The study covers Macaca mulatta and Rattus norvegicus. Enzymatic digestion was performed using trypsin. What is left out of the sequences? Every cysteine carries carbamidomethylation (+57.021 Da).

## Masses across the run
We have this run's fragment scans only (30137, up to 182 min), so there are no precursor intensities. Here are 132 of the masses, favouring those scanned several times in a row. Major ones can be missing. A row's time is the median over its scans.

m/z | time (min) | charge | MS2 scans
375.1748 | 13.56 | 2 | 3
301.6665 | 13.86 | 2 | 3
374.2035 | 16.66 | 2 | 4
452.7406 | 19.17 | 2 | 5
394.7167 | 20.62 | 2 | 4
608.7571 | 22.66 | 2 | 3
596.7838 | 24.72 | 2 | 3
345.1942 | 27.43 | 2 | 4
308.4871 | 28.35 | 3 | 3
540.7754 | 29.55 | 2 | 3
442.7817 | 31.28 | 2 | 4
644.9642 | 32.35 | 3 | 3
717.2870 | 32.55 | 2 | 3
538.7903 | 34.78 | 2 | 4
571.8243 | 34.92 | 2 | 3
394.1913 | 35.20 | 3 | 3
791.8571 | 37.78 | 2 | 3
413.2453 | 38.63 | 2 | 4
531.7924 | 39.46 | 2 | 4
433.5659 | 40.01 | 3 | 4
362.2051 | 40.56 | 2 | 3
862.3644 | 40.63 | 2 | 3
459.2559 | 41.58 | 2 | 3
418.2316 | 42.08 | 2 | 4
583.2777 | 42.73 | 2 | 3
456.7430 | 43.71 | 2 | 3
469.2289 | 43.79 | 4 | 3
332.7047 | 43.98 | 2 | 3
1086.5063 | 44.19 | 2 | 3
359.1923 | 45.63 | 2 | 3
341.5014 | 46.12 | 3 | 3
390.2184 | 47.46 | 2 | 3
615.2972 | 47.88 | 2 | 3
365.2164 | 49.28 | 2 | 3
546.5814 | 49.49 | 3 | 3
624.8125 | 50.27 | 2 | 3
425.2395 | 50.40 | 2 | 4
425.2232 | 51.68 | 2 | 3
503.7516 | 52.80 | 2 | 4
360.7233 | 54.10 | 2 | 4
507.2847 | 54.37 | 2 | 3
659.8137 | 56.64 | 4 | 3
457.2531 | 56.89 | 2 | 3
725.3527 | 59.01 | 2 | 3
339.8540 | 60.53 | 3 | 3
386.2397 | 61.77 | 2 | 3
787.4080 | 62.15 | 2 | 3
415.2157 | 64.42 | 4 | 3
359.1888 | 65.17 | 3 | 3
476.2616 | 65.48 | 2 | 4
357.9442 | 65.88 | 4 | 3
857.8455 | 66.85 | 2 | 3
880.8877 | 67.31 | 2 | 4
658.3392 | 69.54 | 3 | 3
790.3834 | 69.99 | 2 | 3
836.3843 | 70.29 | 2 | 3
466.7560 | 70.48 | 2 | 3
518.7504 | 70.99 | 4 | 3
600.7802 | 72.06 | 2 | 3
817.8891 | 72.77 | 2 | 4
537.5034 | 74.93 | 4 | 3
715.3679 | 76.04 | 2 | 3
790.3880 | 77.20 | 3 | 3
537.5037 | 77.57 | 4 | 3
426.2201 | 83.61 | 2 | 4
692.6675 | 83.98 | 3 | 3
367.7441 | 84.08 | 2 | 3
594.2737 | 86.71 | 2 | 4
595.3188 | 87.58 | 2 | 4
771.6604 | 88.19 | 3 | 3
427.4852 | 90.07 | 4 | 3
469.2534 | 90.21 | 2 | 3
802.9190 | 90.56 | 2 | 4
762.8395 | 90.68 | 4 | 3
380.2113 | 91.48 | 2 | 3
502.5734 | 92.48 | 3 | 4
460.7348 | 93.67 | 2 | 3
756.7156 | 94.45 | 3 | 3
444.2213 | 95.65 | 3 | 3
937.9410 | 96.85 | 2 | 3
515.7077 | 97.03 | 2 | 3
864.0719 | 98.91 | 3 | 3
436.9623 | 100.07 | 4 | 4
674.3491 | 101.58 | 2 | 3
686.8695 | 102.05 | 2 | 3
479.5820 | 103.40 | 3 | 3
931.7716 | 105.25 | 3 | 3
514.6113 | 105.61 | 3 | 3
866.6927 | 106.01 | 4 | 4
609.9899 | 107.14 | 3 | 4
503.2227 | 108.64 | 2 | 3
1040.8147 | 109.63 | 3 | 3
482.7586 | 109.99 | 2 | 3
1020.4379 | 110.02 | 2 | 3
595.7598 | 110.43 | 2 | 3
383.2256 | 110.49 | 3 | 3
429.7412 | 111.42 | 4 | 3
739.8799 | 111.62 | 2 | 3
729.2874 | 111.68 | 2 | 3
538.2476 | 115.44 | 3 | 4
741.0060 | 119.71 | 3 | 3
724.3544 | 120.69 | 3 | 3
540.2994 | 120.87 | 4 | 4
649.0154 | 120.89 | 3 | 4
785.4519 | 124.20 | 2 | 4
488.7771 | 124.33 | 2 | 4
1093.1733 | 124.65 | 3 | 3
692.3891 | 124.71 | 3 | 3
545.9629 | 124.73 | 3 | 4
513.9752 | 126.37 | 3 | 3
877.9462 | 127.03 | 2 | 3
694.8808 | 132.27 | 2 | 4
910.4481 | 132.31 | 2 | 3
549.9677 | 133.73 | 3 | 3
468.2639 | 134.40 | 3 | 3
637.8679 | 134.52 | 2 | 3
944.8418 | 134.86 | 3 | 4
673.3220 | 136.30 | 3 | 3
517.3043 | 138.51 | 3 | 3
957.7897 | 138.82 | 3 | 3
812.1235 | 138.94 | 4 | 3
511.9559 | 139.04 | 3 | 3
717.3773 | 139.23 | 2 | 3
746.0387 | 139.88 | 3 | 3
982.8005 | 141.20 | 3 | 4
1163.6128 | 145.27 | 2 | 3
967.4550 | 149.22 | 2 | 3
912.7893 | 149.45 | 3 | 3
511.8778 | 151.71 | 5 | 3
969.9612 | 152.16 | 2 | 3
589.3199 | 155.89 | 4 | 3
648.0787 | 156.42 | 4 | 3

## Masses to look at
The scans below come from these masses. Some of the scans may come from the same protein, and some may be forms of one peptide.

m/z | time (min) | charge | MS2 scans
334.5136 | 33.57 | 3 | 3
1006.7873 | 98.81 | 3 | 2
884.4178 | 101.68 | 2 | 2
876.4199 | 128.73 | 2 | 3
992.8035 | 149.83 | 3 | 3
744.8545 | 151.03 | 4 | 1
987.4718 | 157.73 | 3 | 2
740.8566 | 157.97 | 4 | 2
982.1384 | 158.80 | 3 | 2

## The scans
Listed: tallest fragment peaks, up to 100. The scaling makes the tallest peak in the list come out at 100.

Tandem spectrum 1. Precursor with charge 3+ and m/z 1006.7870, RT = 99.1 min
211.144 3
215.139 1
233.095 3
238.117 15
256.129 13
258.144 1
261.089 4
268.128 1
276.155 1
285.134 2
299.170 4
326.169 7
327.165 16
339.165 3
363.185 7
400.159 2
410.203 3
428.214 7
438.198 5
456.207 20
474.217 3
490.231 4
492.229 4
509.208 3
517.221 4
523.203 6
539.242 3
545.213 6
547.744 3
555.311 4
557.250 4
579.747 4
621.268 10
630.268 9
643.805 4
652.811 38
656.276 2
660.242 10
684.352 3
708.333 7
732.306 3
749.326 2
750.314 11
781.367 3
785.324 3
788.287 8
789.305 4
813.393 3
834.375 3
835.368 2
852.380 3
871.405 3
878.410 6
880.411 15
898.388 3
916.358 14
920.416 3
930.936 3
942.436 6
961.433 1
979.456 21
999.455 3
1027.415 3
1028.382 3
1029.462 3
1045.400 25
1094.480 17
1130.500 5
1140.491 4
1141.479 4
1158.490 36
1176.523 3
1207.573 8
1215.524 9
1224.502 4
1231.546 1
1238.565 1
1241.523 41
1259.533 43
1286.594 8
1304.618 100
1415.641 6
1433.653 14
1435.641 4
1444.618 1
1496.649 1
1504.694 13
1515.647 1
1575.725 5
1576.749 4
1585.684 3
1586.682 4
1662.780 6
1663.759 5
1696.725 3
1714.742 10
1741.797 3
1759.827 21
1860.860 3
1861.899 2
Rank 1: MEFHDQQELTPSAAEPLDTKEEESEK, probability 99%
Source protein: Microtubule-associated protein (EGK_04746, G7N8T0)
Peak identities:
mz,ion
211.144,internal PL
215.139,internal LT
233.095,a2+
238.117,internal PSA-H2O
256.129,internal PSA
258.144,y2-H2O+
261.089,b2+
276.155,y2+
285.134,internal FH
326.169,internal PLD
327.165,internal PSAA
363.185,y3+
400.159,internal FHD
456.207,internal PSAAE
474.217,y4-H2O+
490.231,y8++
492.229,y4+
509.208,internal HDQQ
517.221,a4+
523.203,b8++
545.213,b4+
547.744,y9++
555.311,internal PLDTK
579.747,b9++
621.268,y5+
630.268,b10++
643.805,y11-H2O++
652.811,y11++
660.242,b5+
684.352,internal PLDTKE
708.333,y12-H2O++
732.306,y6-H2O+
749.326,b13-NH3++
750.314,y6+
871.405,y16-H2O++
878.410,y7+
880.411,y16++
916.358,b7+
930.936,y17++
961.433,y8-H2O+
979.456,y8+
1028.382,b8-NH3+
1045.400,b8+
1094.480,y9+
1158.490,b9+
1207.573,y10+
1241.523,b10-H2O+
1259.533,b10+
1286.594,y11-H2O+
1304.618,y11+
1415.641,y12-H2O+
1433.653,y12+
1435.641,y25-NH3++
1496.649,b13-H2O+
1504.694,y13+
1575.725,y14+
1585.684,b14+
1586.682,b14+ isotope
1662.780,y15+
1696.725,b15-H2O+
1714.742,b15+
1741.797,y16-H2O+
1759.827,y16+
1860.860,y17+

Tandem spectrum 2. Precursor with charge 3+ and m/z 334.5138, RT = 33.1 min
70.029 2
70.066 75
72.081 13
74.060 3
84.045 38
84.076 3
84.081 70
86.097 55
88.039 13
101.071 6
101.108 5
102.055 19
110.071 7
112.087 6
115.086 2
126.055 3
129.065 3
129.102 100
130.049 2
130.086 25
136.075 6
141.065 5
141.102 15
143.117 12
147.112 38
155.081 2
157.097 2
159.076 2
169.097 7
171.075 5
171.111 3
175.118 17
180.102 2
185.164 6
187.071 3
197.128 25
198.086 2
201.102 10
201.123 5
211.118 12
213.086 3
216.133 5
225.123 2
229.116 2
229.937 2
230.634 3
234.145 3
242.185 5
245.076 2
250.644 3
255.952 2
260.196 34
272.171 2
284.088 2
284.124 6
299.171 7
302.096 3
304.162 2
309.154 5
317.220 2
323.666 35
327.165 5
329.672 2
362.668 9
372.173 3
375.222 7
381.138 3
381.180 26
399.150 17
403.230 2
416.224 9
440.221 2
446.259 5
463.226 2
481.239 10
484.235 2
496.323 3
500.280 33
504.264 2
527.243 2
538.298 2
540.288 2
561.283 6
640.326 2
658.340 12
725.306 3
Rank 1: QSKPGEDLK, probability 99%
Source protein: Microtubule-associated protein (EGK_04746, G7N8T0)
Peak identities:
mz,ion
70.066,P immonium
74.060,y1++
84.045,E-H2O immonium
84.081,K-NH3 immonium
86.097,L/I immonium
88.039,D immonium
101.071,a1+
101.108,K immonium
102.055,E immonium
129.102,y1-H2O+
130.086,y1-NH3+
147.112,y1+
198.086,b2-H2O+
242.185,y2-H2O+
260.196,y2+
284.088,internal GED-H2O
284.124,internal PGE
302.096,internal GED
327.165,b3-NH3+
329.672,y6++
362.668,b7-H2O++
375.222,y3+
399.150,internal PGED
481.239,b5-NH3+
504.264,y4+
561.283,y5+
640.326,y6-H2O+
658.340,y6+
725.306,b7-NH3+

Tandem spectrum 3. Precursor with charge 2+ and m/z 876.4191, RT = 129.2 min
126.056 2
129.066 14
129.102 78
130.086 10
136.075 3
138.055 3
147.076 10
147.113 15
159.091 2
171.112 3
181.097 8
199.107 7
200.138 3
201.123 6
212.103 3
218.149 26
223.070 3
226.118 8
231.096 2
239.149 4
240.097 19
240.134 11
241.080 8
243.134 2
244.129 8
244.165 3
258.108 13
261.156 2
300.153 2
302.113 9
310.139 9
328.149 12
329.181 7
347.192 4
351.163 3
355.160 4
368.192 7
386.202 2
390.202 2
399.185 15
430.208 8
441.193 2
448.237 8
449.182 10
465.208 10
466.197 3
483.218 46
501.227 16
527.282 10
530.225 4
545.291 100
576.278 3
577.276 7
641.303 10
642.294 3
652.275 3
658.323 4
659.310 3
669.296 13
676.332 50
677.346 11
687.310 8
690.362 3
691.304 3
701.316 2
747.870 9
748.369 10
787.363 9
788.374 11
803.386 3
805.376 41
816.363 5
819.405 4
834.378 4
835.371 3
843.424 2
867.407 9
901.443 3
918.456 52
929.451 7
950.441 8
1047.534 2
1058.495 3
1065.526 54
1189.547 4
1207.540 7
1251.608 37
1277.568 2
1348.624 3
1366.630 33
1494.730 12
Rank 1: EQKDWFIEMPTEAK, probability 99%
Source protein: Microtubule-associated protein (EGK_04746, G7N8T0)
Peak identities:
mz,ion
129.102,y1-H2O+
130.086,y1-NH3+
147.113,y1+
159.091,W immonium
171.112,internal PT-CO
181.097,internal PT-H2O
199.107,internal PT
200.138,y2-H2O+
201.123,y2-NH3+
218.149,y2+
231.096,internal TE
240.097,b2-H2O+
241.080,b2-NH3+
243.134,internal IE
244.129,internal KD
258.108,b2+
302.113,internal DW
310.139,internal PTE-H2O
328.149,internal PTE
329.181,y3-H2O+
347.192,y3+
368.192,b3-H2O+
386.202,b3+
390.202,internal FIE
399.185,internal PTEA
430.208,internal KDW
448.237,y4+
449.182,internal DWF
483.218,b4-H2O+
501.227,b4+
527.282,y5-H2O+
545.291,y5+
576.278,internal WFIE
577.276,internal KDWF
658.323,y6-H2O+
659.310,y6-NH3+
669.296,b5-H2O+
676.332,y6+
687.310,b5+
747.870,y12++
748.369,y12++ isotope
787.363,y7-H2O+
803.386,y13-NH3++
805.376,y7+
816.363,b6-H2O+
834.378,b6+
867.407,precursor-H2O++
901.443,y8-NH3+
918.456,y8+
929.451,b7-H2O+
1058.495,b8-H2O+
1065.526,y9+
1189.547,b9-H2O+
1207.540,b9+
1251.608,y10+
1348.624,y11-H2O+
1366.630,y11+
1494.730,y12+

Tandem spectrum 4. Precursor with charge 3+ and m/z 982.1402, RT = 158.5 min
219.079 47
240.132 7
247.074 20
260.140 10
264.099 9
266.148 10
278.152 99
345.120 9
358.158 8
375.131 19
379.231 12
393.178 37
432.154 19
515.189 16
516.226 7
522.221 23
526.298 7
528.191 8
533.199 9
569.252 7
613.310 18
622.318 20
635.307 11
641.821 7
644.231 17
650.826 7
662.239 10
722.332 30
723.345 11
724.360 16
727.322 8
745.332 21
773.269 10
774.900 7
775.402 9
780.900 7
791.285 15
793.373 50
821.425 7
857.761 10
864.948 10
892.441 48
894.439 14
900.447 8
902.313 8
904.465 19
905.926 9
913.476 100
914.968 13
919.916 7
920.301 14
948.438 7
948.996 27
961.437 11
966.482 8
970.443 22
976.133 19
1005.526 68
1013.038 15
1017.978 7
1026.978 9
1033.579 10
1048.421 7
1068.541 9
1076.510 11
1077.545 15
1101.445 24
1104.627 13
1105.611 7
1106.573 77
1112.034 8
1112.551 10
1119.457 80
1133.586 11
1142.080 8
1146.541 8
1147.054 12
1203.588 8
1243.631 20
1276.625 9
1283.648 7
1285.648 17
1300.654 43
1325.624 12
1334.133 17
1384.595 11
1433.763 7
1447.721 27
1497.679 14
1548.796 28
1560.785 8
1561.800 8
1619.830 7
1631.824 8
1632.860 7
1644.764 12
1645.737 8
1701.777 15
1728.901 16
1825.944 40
Rank 1: DMQGTEEEKAPPALFGHTLVASLEDMK, probability 99%
Source protein: Microtubule-associated protein (EGK_04746, G7N8T0)
Peak identities:
mz,ion
219.079,a2+
247.074,b2+
260.140,y2-H2O+
266.148,internal APP
278.152,y2+
358.158,internal LED
375.131,b3+
379.231,internal PPAL
393.178,y3+
432.154,b4+
515.189,b5-H2O+
516.226,internal EEEK
522.221,y4+
526.298,internal PPALF
533.199,b5+
613.310,y11-H2O++
622.318,y11++
635.307,y5+
641.821,y12-H2O++
644.231,b6-H2O+
650.826,y12++
662.239,b6+
722.332,y6+
724.360,y13++
773.269,b7-H2O+
780.900,y14++
791.285,b7+
793.373,y7+
864.948,y16++
892.441,y8+
902.313,b8-H2O+
904.465,y17-H2O++
913.476,y17++
919.916,b17++
948.996,y18++
961.437,b18-H2O++
970.443,b18++
976.133,precursor-H2O+++
1005.526,y9+
1013.038,y19++
1017.978,b19-H2O++
1026.978,b19++
1048.421,b9+
1068.541,y20-H2O++
1076.510,b20++
1077.545,y20++
1101.445,b10-H2O+
1106.573,y10+
1112.034,b21++
1119.457,b10+
1133.586,y21-NH3++
1142.080,y21++
1146.541,b22-H2O++
1147.054,b22-NH3++
1203.588,b23-NH3++
1243.631,y11+
1276.625,b24++
1285.648,y24++
1300.654,y12+
1325.624,b25-NH3++
1334.133,b25++
1384.595,b13+
1447.721,y13+
1497.679,b14+
1560.785,y14+
1561.800,y14+ isotope
1631.824,y15+
1644.764,b15+
1701.777,b16+
1728.901,y16+
1825.944,y17+

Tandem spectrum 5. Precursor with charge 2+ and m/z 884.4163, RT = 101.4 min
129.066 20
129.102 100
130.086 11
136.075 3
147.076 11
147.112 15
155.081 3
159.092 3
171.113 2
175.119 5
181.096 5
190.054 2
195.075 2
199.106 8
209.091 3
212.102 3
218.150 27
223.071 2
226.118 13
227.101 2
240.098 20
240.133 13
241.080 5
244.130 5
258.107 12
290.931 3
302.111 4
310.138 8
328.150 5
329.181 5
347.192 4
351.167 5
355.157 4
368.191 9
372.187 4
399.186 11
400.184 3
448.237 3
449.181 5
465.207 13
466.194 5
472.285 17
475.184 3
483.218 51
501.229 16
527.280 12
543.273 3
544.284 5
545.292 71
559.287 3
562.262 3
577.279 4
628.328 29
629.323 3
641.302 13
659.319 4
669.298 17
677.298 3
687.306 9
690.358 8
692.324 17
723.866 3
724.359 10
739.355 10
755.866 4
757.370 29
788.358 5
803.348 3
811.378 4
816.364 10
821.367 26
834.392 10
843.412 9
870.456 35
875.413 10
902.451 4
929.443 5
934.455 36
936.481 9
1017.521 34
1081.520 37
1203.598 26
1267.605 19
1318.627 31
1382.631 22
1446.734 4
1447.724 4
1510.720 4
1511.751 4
Against scan 3, this peptide measures about 15.99 Da heavier. The peaks in common include that scan's b2+, b4+, b5+, y1+, y2+, y3+, y4+ and y5+. Moved by the same mass: that scan's y6+ to 692.324, y7+ to 821.367, y8+ to 934.455, y9+ to 1081.520, y10+ to 1267.605.
Rank 1: EQKDWFIEM(+15.99)PTEAK, probability 99%
Source protein: Microtubule-associated protein (EGK_04746, G7N8T0)
Peak identities:
mz,ion
129.102,y1-H2O+
130.086,y1-NH3+
147.112,y1+
159.092,W immonium
171.113,internal PT-CO
181.096,internal PT-H2O
199.106,internal PT
218.150,y2+
240.098,b2-H2O+
241.080,b2-NH3+
244.130,internal KD
258.107,b2+
302.111,internal DW
310.138,internal PTE-H2O
328.150,internal PTE
329.181,y3-H2O+
347.192,y3+
368.191,b3-H2O+
372.187,internal QKD
399.186,internal PTEA
448.237,y4+
449.181,internal DWF
475.184,internal EM(+15.99)PT
483.218,b4-H2O+
501.229,b4+
527.280,y5-H2O+
545.292,y5+
562.262,internal DWFI
577.279,internal KDWF
628.328,y6-CH4SO+
669.298,b5-H2O+
687.306,b5+
692.324,y6+
723.866,y12-CH4SO++
755.866,y12++
757.370,y7-CH4SO+
803.348,y7-H2O+
816.364,b6-H2O+
821.367,y7+
870.456,y8-CH4SO+
875.413,precursor-H2O++
929.443,b7-H2O+
934.455,y8+
1017.521,y9-CH4SO+
1081.520,y9+
1203.598,y10-CH4SO+
1267.605,y10+
1318.627,y11-CH4SO+
1382.631,y11+
1510.720,y12+

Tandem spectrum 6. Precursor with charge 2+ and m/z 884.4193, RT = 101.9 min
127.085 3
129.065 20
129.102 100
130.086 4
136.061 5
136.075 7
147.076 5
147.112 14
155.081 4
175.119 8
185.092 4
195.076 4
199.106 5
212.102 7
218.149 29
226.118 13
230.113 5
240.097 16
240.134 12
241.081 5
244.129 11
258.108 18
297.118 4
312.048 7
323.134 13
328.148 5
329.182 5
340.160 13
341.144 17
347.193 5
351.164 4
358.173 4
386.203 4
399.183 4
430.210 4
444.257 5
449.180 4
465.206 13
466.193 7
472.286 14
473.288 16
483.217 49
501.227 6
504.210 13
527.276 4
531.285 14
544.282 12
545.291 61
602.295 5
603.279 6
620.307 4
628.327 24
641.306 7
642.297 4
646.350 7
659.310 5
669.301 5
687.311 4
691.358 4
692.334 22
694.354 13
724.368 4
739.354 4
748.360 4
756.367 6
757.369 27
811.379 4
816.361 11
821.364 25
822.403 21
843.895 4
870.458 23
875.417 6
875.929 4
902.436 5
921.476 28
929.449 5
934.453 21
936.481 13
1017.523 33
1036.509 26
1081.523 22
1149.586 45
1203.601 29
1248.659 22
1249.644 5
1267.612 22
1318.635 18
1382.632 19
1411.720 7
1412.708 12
Same precursor as scan 5. Recurring here: scan 5's y3+, y5+, y6+, y7+, y8+, y9+, y10+ and y11+.
Rank 1: EQKDWFIEM(+15.99)PTEAK, probability 99%
Source protein: Microtubule-associated protein (EGK_04746, G7N8T0)
Peak identities:
mz,ion
129.102,y1-H2O+
130.086,y1-NH3+
147.112,y1+
218.149,y2+
230.113,a2+
240.097,b2-H2O+
241.081,b2-NH3+
258.108,b2+
328.148,internal PTE
329.182,y3-H2O+
347.193,y3+
386.203,b3+
430.210,internal KDW
449.180,internal DWF
483.217,b4-H2O+
501.227,b4+
527.276,y5-H2O+
545.291,y5+
603.279,b9-H2O++
628.327,y6-CH4SO+
659.310,a5+
669.301,b5-H2O+
687.311,b5+
692.334,y6+
757.369,y7-CH4SO+
811.379,b13++
816.361,b6-H2O+
821.364,y7+
870.458,y8-CH4SO+
875.417,precursor-H2O++
929.449,b7-H2O+
934.453,y8+
1017.523,y9-CH4SO+
1081.523,y9+
1203.601,y10-CH4SO+
1267.612,y10+
1318.635,y11-CH4SO+
1382.632,y11+

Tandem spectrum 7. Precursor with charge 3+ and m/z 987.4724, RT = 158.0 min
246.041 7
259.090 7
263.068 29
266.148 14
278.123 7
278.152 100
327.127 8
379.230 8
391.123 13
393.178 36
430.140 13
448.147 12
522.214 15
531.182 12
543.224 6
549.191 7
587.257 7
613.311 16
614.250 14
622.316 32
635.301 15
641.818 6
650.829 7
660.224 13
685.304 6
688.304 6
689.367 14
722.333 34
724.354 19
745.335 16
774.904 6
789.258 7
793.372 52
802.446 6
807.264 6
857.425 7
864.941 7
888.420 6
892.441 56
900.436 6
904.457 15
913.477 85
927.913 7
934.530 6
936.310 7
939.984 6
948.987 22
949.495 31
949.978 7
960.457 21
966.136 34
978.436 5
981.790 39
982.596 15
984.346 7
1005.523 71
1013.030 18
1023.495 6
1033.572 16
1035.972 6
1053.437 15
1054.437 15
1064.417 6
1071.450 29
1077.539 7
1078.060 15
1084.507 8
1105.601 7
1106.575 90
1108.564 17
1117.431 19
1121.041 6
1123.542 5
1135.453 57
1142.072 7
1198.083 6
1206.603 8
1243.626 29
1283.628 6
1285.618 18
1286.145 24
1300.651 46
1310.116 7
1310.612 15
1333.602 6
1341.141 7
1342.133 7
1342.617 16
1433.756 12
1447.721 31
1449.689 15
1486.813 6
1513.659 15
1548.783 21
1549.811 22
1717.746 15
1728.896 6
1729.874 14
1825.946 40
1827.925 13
Relative to scan 4, this peptide measures about 16.00 Da heavier. Recurring here: scan 4's y16+, y16++, y17+, y17++, y18++, y19++, y20++ and y21++. Moved by the same mass: that scan's b2+ to 263.068, b3+ to 391.123, b4+ to 448.147, b5+ to 549.191, b7+ to 807.264.
Rank 1: DM(+15.99)QGTEEEKAPPALFGHTLVASLEDMK, probability 99%
Source protein: Microtubule-associated protein (EGK_04746, G7N8T0)
Peak identities:
mz,ion
259.090,internal EE
263.068,b2+
266.148,internal APP
278.152,y2+
327.127,b3-CH4SO+
379.230,internal PPAL
391.123,b3+
393.178,y3+
430.140,b4-H2O+
448.147,b4+
522.214,y4+
531.182,b5-H2O+
549.191,b5+
613.311,y11-H2O++
622.316,y11++
635.301,y5+
641.818,y12-H2O++
650.829,y12++
660.224,b6-H2O+
722.333,y6+
724.354,y13++
789.258,b7-H2O+
793.372,y7+
807.264,b7+
857.425,y24+++
864.941,y16++
892.441,y8+
904.457,y17-H2O++
913.477,y17++
927.913,b17++
936.310,b8+
939.984,y18-H2O++
948.987,y18++
949.495,y18++ isotope
966.136,precursor-CH4SO+++
978.436,b18++
981.790,precursor-NH3+++
1005.523,y9+
1013.030,y19++
1064.417,b9+
1071.450,b10-CH4SO+
1077.539,y20++
1084.507,b20++
1106.575,y10+
1117.431,b10-H2O+
1135.453,b10+
1142.072,y21++
1198.083,y22-NH3++
1206.603,y22++
1243.626,y11+
1283.628,y12-NH3+
1285.618,y24++
1300.651,y12+
1333.602,b25-NH3++
1341.141,y25-NH3++
1342.133,b25++
1447.721,y13+
1513.659,b14+
1717.746,b16+
1728.896,y16+
1825.946,y17+

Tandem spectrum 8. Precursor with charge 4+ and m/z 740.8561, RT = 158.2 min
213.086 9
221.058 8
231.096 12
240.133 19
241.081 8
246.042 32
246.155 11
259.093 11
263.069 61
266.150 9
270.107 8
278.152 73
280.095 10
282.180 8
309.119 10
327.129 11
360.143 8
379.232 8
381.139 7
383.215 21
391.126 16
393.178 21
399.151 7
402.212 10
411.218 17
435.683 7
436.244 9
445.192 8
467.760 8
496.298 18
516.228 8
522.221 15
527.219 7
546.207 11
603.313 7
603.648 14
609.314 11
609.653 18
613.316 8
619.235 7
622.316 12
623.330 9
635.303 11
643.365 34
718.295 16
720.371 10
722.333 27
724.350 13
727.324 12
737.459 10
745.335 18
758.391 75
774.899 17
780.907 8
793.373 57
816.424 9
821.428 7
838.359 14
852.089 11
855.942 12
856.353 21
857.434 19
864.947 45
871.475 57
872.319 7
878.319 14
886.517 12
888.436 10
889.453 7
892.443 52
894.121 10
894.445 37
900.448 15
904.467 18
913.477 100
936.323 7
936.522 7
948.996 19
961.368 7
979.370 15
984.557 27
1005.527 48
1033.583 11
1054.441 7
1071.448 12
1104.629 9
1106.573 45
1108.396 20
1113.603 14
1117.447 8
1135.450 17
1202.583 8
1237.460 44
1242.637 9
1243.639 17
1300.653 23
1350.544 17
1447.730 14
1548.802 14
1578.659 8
Same neutral mass as scan 7, at another charge and at about the same time. Recurring here: that scan's y11+, y11++, y12+, y13+, y16++, y17++, y18++ and y24+++.
Rank 1: DM(+15.99)QGTEEEKAPPALFGHTLVASLEDMK, probability 99%
Source protein: Microtubule-associated protein (EGK_04746, G7N8T0)
Peak identities:
mz,ion
213.086,internal TE-H2O
231.096,internal TE
241.081,internal EE-H2O
259.093,internal EE
263.069,b2+
266.150,internal APP
278.152,y2+
282.180,internal PAL
327.129,b3-CH4SO+
379.232,internal PPAL
391.126,b3+
393.178,y3+
445.192,internal SLED
516.228,internal EEEK
522.221,y4+
609.314,y17+++
609.653,y17+++ isotope
613.316,y11-H2O++
622.316,y11++
623.330,internal PALFGH
635.303,y5+
722.333,y6+
780.907,y14++
793.373,y7+
816.424,y15++
855.942,y16-H2O++
857.434,y24+++
864.947,y16++
872.319,b8-CH4SO+
892.443,y8+
904.467,y17-H2O++
913.477,y17++
936.323,b8+
948.996,y18++
1005.527,y9+
1071.448,b10-CH4SO+
1106.573,y10+
1117.447,b10-H2O+
1135.450,b10+
1243.639,y11+
1300.653,y12+
1447.730,y13+

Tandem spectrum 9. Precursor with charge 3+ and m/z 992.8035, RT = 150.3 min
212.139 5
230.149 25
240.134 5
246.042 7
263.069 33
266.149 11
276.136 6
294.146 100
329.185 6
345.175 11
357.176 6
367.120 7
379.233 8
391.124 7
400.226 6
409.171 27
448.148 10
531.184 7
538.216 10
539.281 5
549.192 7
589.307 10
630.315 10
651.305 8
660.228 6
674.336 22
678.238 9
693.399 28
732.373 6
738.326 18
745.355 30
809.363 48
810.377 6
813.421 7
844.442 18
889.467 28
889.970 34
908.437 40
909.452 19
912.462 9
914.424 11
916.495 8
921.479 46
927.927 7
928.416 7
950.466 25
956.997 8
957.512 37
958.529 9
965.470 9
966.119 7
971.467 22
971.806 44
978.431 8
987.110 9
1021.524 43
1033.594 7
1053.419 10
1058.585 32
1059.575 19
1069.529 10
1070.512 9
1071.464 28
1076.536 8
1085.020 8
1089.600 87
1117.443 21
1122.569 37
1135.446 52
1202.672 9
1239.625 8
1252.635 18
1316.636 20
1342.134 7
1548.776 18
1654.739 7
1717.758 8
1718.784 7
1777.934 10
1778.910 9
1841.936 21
Compared with scan 7, this peptide measures about 15.99 Da heavier. The peaks in common include scan 7's b3+, b4+, b5+, b10+, b16+, b17++, b18++ and b25++. Moved by the same mass: scan 7's y2+ to 294.146, y3+ to 409.171, y4+ to 538.216, y5+ to 651.305, y6+ to 738.326.
Rank 1: DM(+15.99)QGTEEEKAPPALFGHTLVASLEDM(+15.99)K, probability 99%
Source protein: Microtubule-associated protein (EGK_04746, G7N8T0)
Peak identities:
mz,ion
230.149,y2-CH4SO+
263.069,b2+
266.149,internal APP
276.136,y2-H2O+
294.146,y2+
345.175,y3-CH4SO+
379.233,internal PPAL
391.124,b3+
409.171,y3+
448.148,b4+
531.184,b5-H2O+
538.216,y4+
549.192,b5+
630.315,y11++
651.305,y5+
660.228,b6-H2O+
674.336,y6-CH4SO+
678.238,b6+
732.373,y13++
738.326,y6+
809.363,y7+
844.442,y8-CH4SO+
908.437,y8+
912.462,y17-H2O++
921.479,y17++
927.927,b17++
956.997,y18++
971.467,precursor-CH4SO+++
971.806,precursor-CH4SO+++ isotope
978.431,b18++
987.110,precursor-NH3+++
1021.524,y9+
1117.443,b10-H2O+
1122.569,y10+
1135.446,b10+
1316.636,y12+
1342.134,b25++
1717.758,b16+
1777.934,y17-CH4SO+
1841.936,y17+

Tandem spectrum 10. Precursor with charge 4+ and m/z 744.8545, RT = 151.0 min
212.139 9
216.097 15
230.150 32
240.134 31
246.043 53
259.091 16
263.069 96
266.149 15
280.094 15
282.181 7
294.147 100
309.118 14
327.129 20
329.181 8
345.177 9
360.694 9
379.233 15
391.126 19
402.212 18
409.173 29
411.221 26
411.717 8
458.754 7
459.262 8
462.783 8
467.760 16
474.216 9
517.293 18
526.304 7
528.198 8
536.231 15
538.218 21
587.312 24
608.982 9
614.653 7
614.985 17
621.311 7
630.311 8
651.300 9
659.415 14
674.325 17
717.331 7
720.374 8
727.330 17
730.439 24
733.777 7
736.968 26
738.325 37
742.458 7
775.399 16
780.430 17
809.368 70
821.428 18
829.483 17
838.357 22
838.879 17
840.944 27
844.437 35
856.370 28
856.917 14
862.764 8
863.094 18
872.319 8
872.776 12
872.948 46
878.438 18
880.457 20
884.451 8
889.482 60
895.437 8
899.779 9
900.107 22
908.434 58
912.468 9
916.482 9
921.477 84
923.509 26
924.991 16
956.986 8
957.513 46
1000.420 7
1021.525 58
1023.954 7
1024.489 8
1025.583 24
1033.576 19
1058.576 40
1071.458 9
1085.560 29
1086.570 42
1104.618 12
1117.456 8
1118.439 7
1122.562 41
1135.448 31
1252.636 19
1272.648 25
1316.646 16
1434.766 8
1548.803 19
The same neutral mass as scan 9, at another charge. Recurring here: that scan's y7+, y8+, y9+, y10+, y11++, y12+, y17++ and y18++.
Rank 1: DM(+15.99)QGTEEEKAPPALFGHTLVASLEDM(+15.99)K, probability 99%
Source protein: Microtubule-associated protein (EGK_04746, G7N8T0)
Peak identities:
mz,ion
230.150,y2-CH4SO+
263.069,b2+
266.149,internal APP
282.181,internal PAL
294.147,y2+
327.129,b3-CH4SO+
329.181,internal EKA
345.177,y3-CH4SO+
379.233,internal PPAL
391.126,b3+
409.173,y3+
474.216,y4-CH4SO+
526.304,internal PPALF
538.218,y4+
614.653,y17+++
621.311,y11-H2O++
630.311,y11++
651.300,y5+
738.325,y6+
809.368,y7+
840.944,y16-CH4SO++
844.437,y8-CH4SO+
862.764,y24+++
863.094,y24+++ isotope
872.319,b8-CH4SO+
872.948,y16++
908.434,y8+
912.468,y17-H2O++
921.477,y17++
924.991,y18-CH4SO++
956.986,y18++
1000.420,b9-CH4SO+
1021.525,y9+
1058.576,y10-CH4SO+
1071.458,b10-CH4SO+
1085.560,y20++
1117.456,b10-H2O+
1118.439,b10-NH3+
1122.562,y10+
1135.448,b10+
1316.646,y12+

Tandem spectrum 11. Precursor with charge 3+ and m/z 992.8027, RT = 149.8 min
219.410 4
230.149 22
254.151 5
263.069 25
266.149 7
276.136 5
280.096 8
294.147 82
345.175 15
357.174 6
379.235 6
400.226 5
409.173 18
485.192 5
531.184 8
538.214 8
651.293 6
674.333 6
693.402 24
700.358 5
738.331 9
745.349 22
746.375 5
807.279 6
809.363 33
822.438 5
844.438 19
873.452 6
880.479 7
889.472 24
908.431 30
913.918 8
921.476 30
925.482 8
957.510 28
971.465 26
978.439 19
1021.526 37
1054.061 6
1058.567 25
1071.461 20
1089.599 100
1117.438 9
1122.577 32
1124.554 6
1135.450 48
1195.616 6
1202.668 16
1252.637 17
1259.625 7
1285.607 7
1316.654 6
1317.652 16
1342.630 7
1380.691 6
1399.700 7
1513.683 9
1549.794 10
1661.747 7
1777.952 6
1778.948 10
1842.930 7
The same precursor as scan 9. Shared peaks include that scan's y5+, y6+, y7+, y8+, y9+, y10+, y12+ and y17++.
Rank 1: DM(+15.99)QGTEEEKAPPALFGHTLVASLEDM(+15.99)K, probability 99%
Source protein: Microtubule-associated protein (EGK_04746, G7N8T0)
Peak identities:
mz,ion
230.149,y2-CH4SO+
263.069,b2+
266.149,internal APP
276.136,y2-H2O+
294.147,y2+
345.175,y3-CH4SO+
379.235,internal PPAL
409.173,y3+
531.184,b5-H2O+
538.214,y4+
651.293,y5+
674.333,y6-CH4SO+
738.331,y6+
807.279,b7+
809.363,y7+
844.438,y8-CH4SO+
889.472,y17-CH4SO++
908.431,y8+
921.476,y17++
971.465,precursor-CH4SO+++
978.439,b18++
1021.526,y9+
1058.567,y10-CH4SO+
1071.461,b10-CH4SO+
1117.438,b10-H2O+
1122.577,y10+
1135.450,b10+
1259.625,y11+
1316.654,y12+
1513.683,b14+
1777.952,y17-CH4SO+
1778.948,y17-CH4SO+ isotope

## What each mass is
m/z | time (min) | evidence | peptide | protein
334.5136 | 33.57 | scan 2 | QSKPGEDLK | Microtubule-associated protein (G7N8T0)
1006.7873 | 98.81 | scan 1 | MEFHDQQELTPSAAEPLDTKEEESEK | Microtubule-associated protein (G7N8T0)
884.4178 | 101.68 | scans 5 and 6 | EQKDWFIEM(+15.99)PTEAK | Microtubule-associated protein (G7N8T0)
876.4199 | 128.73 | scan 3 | EQKDWFIEMPTEAK | Microtubule-associated protein (G7N8T0)
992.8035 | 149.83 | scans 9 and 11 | DM(+15.99)QGTEEEKAPPALFGHTLVASLEDM(+15.99)K | Microtubule-associated protein (G7N8T0)
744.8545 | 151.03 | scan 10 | DM(+15.99)QGTEEEKAPPALFGHTLVASLEDM(+15.99)K | Microtubule-associated protein (G7N8T0)
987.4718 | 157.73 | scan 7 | DM(+15.99)QGTEEEKAPPALFGHTLVASLEDMK | Microtubule-associated protein (G7N8T0)
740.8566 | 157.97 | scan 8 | DM(+15.99)QGTEEEKAPPALFGHTLVASLEDMK | Microtubule-associated protein (G7N8T0)
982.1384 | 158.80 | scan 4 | DMQGTEEEKAPPALFGHTLVASLEDMK | Microtubule-associated protein (G7N8T0)

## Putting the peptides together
- Scans 1, 2, 3, 4, 5, 6, 7, 8, 9, 10 and 11: 4 peptides of Microtubule-associated protein (EGK_04746, G7N8T0). These scans cover residues 159-193, 212-238 and 261-274 of its 1827 residues.